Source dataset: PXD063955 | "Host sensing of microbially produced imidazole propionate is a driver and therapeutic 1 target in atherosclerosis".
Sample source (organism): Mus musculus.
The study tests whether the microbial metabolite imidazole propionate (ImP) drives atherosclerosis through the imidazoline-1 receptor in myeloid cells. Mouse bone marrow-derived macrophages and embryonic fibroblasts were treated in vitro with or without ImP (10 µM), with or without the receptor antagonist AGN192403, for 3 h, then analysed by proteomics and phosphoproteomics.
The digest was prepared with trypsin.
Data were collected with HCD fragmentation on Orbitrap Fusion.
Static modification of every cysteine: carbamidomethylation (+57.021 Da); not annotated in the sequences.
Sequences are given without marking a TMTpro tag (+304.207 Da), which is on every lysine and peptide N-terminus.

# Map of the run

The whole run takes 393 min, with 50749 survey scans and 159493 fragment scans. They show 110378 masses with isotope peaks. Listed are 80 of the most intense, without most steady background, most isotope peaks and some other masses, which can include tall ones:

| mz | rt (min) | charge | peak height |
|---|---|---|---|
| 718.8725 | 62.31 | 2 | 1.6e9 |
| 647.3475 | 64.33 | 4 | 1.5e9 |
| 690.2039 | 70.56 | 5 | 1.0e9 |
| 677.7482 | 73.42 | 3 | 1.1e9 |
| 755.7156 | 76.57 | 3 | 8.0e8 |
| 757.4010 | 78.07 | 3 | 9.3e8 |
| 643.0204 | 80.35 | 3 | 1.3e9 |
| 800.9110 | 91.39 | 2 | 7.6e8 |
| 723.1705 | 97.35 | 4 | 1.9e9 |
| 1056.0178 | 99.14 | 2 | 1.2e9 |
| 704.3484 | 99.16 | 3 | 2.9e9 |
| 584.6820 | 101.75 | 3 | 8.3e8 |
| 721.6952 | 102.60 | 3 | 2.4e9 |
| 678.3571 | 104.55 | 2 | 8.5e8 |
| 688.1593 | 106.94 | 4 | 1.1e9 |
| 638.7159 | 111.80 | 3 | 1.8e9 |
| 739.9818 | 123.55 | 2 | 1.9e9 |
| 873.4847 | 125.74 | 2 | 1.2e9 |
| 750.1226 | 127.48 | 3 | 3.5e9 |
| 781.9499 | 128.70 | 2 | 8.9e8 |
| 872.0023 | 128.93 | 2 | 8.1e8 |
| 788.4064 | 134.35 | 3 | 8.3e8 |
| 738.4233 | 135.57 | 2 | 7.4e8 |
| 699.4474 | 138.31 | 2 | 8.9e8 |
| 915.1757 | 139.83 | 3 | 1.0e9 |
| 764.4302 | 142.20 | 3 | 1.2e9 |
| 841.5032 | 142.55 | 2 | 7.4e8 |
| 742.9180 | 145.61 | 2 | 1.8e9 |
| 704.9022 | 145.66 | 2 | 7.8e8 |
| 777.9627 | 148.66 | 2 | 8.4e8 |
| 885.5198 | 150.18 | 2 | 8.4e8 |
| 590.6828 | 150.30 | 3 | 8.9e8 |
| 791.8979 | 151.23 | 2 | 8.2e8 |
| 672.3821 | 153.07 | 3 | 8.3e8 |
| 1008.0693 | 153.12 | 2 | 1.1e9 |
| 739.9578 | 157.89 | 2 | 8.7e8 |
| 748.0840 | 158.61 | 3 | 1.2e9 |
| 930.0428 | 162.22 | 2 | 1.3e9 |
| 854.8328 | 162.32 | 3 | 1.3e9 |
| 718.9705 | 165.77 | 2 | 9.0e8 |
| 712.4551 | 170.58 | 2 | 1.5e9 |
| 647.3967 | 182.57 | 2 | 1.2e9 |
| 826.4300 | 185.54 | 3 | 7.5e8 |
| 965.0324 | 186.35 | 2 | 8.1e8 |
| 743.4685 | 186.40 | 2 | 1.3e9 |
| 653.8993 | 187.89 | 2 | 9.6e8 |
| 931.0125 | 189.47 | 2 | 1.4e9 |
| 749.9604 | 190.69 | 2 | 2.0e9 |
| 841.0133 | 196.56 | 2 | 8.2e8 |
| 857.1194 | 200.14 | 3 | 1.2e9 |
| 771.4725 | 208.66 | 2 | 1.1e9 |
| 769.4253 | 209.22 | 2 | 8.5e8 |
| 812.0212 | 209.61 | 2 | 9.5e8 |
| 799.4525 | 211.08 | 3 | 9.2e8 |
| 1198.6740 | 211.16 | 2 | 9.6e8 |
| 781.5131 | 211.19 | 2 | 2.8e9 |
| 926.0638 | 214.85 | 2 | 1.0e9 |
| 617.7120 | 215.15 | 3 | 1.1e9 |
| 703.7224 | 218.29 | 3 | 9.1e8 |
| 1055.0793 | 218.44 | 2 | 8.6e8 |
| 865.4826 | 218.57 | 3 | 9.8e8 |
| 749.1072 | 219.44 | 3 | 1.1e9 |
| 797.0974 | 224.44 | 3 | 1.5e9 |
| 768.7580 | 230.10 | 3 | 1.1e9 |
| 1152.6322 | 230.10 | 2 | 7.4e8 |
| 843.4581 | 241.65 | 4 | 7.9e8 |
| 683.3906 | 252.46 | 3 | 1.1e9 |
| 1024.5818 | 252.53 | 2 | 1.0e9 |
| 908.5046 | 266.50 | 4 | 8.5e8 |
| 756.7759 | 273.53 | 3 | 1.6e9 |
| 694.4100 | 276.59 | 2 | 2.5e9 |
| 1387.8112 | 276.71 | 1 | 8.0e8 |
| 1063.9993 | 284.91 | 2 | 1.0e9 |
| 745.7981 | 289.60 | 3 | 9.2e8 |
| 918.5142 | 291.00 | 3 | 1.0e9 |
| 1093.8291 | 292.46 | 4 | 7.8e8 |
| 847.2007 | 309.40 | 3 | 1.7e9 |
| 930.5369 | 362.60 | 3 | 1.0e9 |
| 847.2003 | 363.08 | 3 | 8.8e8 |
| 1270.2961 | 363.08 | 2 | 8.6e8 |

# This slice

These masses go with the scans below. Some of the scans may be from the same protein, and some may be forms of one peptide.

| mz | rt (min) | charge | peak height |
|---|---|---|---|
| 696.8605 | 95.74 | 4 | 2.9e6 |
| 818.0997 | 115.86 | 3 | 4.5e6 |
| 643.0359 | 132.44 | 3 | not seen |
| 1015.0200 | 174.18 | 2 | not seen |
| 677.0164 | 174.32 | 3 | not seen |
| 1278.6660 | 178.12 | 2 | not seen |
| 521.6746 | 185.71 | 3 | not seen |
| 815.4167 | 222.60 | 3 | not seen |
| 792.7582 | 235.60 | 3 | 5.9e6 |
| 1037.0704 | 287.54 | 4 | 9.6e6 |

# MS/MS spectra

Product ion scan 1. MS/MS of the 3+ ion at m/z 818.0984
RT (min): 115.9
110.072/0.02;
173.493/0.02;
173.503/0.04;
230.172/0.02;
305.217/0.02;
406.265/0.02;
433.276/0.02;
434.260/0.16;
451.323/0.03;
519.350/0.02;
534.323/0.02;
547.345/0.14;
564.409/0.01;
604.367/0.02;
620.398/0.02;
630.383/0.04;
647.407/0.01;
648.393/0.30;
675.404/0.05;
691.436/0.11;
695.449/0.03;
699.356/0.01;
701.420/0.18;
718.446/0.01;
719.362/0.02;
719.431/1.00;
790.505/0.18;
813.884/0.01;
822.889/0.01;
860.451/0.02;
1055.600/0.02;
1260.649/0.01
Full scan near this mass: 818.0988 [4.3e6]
Labelled peaks: 110.07 immonium H | 305.22 whole tag | 433.28 b1 | 451.32 y1 | 534.32 b2 | 564.41 y2 | 695.45 y3 | 699.36 b10(2+) | 813.88 b12-H2O(2+) | 822.89 b12(2+) | 860.45 b5 | 1055.60 y6 | 1260.65 b9
Assignment: QTPNDLTGEHSCIMLK, probability 90%

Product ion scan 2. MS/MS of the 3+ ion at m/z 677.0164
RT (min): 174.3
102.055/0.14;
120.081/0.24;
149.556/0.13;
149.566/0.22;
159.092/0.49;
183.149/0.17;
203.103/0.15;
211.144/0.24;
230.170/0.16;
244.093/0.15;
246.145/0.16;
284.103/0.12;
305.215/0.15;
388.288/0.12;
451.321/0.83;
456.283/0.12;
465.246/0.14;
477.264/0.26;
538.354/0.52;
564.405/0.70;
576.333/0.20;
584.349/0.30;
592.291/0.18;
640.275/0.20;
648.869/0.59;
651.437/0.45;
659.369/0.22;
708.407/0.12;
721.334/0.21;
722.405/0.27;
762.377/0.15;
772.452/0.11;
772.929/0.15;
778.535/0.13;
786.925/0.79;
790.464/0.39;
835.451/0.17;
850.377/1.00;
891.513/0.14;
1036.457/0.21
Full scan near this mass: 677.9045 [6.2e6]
Labelled peaks: 102.06 immonium E | 159.09 immonium W | 305.22 whole tag | 451.32 y1 | 477.26 b2 | 538.35 y2 | 592.29 b3 | 651.44 y3 | 721.33 b4 | 850.38 b5 | 1036.46 b6
Assignment: GDDEEWNEVLSK, probability 99%

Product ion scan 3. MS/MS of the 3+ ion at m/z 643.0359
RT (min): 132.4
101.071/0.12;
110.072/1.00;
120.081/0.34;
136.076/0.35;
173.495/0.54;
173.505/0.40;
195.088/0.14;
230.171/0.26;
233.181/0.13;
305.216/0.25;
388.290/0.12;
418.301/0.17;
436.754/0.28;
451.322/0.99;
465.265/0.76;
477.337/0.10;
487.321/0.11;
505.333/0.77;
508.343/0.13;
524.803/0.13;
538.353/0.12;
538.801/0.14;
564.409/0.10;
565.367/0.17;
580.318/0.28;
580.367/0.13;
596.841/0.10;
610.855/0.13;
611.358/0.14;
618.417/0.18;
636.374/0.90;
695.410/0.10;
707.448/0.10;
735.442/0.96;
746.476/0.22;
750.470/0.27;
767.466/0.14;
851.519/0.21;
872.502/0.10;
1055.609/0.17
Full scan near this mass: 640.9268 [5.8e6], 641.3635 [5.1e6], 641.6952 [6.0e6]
Labelled peaks: 110.07 immonium H | 120.08 immonium F | 195.09 int HG | 305.22 whole tag | 436.75 b5(2+) | 451.32 y1 | 465.27 b6(2+) | 477.34 a2 | 487.32 b2-H2O | 505.33 b2 | 538.80 b7(2+) | 580.32 b8-H2O(2+) | 580.37 y2 | 596.84 y8(2+) | 636.37 b3 | 707.45 a4 | 735.44 b4 | 750.47 y4 | 851.52 y5 | 872.50 b5 | 1055.61 y7
Assignment: TVMVHGFTLGEK, probability 99%

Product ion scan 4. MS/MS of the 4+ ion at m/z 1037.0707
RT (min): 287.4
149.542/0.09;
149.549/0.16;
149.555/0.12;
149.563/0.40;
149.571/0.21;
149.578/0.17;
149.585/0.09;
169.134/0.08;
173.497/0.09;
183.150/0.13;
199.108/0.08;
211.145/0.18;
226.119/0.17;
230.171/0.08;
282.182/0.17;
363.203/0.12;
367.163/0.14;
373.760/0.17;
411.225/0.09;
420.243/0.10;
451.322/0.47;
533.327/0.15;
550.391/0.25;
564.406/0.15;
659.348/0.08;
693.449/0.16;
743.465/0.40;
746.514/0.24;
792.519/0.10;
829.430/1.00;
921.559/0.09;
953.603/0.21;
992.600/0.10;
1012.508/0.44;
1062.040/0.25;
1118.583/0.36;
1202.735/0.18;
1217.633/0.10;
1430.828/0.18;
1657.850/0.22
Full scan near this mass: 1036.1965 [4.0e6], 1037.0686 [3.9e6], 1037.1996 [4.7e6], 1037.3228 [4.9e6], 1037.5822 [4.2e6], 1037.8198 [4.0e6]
Labelled peaks: 183.15 int LP-CO | 199.11 int PT | 211.15 int LP | 282.18 int PLA | 367.16 int GDPP | 411.23 int PLAE | 451.32 y1 | 564.41 y2 | 693.45 y3 | 792.52 y4 | 829.43 b14(2+) | 921.56 y5 | 992.60 y6 | 1012.51 b18(2+) | 1062.04 b19(2+) | 1118.58 b20(2+) | 1202.74 y8 | 1217.63 b22(2+) | 1430.83 y10 | 1657.85 b14
Assignment: EAVRPSAVGEGQGDPPGDVLPTPLAPMPLAEVELK, probability 90%

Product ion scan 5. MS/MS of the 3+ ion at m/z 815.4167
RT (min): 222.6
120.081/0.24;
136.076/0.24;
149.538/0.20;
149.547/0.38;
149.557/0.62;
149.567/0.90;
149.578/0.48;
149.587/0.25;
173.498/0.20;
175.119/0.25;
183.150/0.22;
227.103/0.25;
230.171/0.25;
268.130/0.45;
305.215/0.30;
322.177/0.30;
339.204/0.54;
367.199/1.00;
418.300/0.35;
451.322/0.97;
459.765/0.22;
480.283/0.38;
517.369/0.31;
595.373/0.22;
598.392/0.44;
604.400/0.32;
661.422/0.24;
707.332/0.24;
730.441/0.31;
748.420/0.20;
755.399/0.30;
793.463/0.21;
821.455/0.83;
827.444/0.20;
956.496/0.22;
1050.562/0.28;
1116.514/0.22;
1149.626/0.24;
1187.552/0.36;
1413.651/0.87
Labelled peaks: 136.08 immonium Y | 175.12 y1 | 305.22 whole tag | 418.30 b1 | 517.37 b2 | 604.40 b3 | 661.42 b4 | 707.33 y11(2+) | 793.46 a5 | 821.46 b5 | 827.44 y6 | 1116.51 y8 | 1187.55 y9 | 1413.65 y11
Assignment: IVSGCPLPEACELYYVNR, probability 99%

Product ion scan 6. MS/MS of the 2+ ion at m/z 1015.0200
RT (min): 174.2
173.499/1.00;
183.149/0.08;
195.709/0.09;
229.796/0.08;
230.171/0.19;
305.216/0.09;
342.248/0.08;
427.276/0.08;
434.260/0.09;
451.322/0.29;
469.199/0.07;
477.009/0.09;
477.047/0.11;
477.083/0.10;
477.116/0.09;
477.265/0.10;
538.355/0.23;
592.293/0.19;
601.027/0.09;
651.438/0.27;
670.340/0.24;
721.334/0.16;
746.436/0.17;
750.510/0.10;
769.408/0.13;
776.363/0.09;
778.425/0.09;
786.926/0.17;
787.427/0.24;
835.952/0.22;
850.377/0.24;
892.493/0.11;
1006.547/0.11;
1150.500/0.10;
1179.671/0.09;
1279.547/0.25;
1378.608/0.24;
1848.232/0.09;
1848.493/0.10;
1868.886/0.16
The same neutral mass as scan 2, at another charge and at about the same time. Recurring here: scan 2's b2, b3, b4, b5, y1, y2 and y3.
Labelled peaks: 305.22 whole tag | 451.32 y1 | 477.27 b2 | 538.36 y2 | 592.29 b3 | 651.44 y3 | 721.33 b4 | 750.51 y4 | 850.38 b5 | 1150.50 b7 | 1179.67 y7 | 1279.55 b8 | 1378.61 b9
Assignment: GDDEEWNEVLSK, probability 99%

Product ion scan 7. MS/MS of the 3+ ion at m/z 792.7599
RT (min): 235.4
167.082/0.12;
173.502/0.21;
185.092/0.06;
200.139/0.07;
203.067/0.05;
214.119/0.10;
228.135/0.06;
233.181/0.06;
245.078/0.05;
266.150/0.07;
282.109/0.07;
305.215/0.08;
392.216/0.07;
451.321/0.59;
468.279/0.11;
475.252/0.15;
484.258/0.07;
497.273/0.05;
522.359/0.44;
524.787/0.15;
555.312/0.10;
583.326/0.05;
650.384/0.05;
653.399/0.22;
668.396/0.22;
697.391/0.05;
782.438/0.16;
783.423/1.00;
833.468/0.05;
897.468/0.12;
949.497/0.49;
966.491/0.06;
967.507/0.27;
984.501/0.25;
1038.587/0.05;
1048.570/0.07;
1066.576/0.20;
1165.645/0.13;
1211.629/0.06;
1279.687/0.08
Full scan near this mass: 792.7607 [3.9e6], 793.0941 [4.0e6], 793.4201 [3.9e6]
Labelled peaks: 167.08 int PS-H2O | 185.09 int PS | 200.14 int NI-CO | 203.07 int SD | 214.12 int VN | 228.14 int NI | 245.08 int DE | 305.22 whole tag | 451.32 y1 | 468.28 b1 | 497.27 int PSVVN | 522.36 y2 | 555.31 b2 | 650.38 b3-H2O | 653.40 y3 | 668.40 b3 | 782.44 y4 | 783.42 b4 | 897.47 y5 | 949.50 b6-H2O | 966.49 y6-H2O | 967.51 b6 | 984.50 y6 | 1038.59 a7 | 1048.57 b7-H2O | 1066.58 b7 | 1165.65 b8 | 1211.63 y8 | 1279.69 b9
Assignment: YSIDPSVVNISDEMAK, probability 99%

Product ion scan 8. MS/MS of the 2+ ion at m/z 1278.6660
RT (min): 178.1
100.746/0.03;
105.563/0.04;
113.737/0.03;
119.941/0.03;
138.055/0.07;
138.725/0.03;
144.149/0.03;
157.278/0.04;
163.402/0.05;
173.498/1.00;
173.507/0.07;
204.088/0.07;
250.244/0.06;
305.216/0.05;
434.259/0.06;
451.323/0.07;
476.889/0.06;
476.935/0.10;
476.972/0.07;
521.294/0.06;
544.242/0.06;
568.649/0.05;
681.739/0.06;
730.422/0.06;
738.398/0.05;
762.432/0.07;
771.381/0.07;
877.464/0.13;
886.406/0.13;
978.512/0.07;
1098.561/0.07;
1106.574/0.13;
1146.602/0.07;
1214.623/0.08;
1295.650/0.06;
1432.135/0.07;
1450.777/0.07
Labelled peaks: 305.22 whole tag | 434.26 b1 | 451.32 y1 | 521.29 b2 | 762.43 b4 | 771.38 y3 | 877.46 b5 | 886.41 y4 | 978.51 b6 | 1098.56 y6 | 1106.57 b7 | 1450.78 y10
Assignment: ESLQDTQPVGVLVDCCK, probability 99%

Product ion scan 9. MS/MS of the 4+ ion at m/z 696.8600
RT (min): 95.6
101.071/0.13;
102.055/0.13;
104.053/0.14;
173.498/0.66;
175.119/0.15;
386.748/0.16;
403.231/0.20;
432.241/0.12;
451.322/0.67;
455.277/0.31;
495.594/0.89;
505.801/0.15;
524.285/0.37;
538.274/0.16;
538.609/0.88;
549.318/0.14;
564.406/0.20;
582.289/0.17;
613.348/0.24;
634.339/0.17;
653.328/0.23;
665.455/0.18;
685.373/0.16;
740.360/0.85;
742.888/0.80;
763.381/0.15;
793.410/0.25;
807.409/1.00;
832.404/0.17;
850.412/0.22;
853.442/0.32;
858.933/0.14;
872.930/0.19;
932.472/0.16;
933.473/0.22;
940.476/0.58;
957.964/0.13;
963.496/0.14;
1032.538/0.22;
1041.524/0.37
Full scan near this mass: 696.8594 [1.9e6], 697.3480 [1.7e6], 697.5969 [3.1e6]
Labelled peaks: 101.07 immonium Q | 102.06 immonium E | 451.32 y1 | 564.41 y2 | 634.34 b3 | 665.46 y3 | 763.38 b4 | 832.40 b5-H2O | 850.41 b5 | 963.50 b6
Assignment: EAEESLQQQQQEQEETLK isolated at M+1, probability 85% or none of these, probability 15%

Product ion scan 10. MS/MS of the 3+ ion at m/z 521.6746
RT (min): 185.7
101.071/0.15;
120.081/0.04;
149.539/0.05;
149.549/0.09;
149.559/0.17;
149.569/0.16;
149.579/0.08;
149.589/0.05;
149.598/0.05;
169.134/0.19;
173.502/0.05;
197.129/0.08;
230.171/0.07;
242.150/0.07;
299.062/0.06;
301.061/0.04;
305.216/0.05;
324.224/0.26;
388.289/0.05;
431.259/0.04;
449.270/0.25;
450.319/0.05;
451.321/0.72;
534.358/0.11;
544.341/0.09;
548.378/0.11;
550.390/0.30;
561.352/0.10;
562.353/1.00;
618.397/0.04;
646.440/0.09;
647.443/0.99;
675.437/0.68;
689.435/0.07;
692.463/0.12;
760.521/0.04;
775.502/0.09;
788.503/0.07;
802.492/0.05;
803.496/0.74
Labelled peaks: 101.07 immonium Q | 169.13 int PV-CO | 197.13 int PV | 242.15 int LQ | 305.22 whole tag | 324.22 y3(2+) | 431.26 b2-H2O | 449.27 b2 | 451.32 y1 | 534.36 a3 | 544.34 b3-H2O | 550.39 y2 | 562.35 b3 | 647.44 y3 | 675.44 b4 | 760.52 y4 | 775.50 a5 | 803.50 b5
Assignment: GSLLQIPVK, probability 99%

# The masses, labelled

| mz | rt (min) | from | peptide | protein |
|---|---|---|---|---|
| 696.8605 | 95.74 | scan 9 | EAEESLQQQQQEQEETLK isolated at M+1 | Gripap1 |
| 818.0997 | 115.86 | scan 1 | QTPNDLTGEHSCIMLK | Nat10 |
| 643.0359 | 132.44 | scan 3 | TVMVHGFTLGEK | Iars2 |
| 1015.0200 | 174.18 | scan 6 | GDDEEWNEVLSK | Nat10 |
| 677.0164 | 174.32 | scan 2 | GDDEEWNEVLSK | Nat10 |
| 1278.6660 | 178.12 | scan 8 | ESLQDTQPVGVLVDCCK | Nat10 |
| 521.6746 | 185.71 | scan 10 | GSLLQIPVK | Slc4a7 |
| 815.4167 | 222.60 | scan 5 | IVSGCPLPEACELYYVNR | Nat10 |
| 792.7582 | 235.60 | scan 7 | YSIDPSVVNISDEMAK | Slc4a7 |
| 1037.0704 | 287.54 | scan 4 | EAVRPSAVGEGQGDPPGDVLPTPLAPMPLAEVELK | Gripap1 |

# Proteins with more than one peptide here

- Scans 1, 2, 5, 6 and 8: 4 peptides of RNA cytidine acetyltransferase (Nat10, Q8K224). These scans cover residues 240-256, 495-512, 735-750 and 967-978 of its 1024 residues.
- Scans 4 and 9: 2 peptides of GRIP1-associated protein 1 (Gripap1, Q8VD04). These scans cover residues 157-191 and 496-513 of its 806 residues.
- Scans 7 and 10: 2 peptides of Anion exchange protein (Slc4a7, J9RV59). These scans cover residues 1179-1187 and 1191-1206 of its 1254 residues.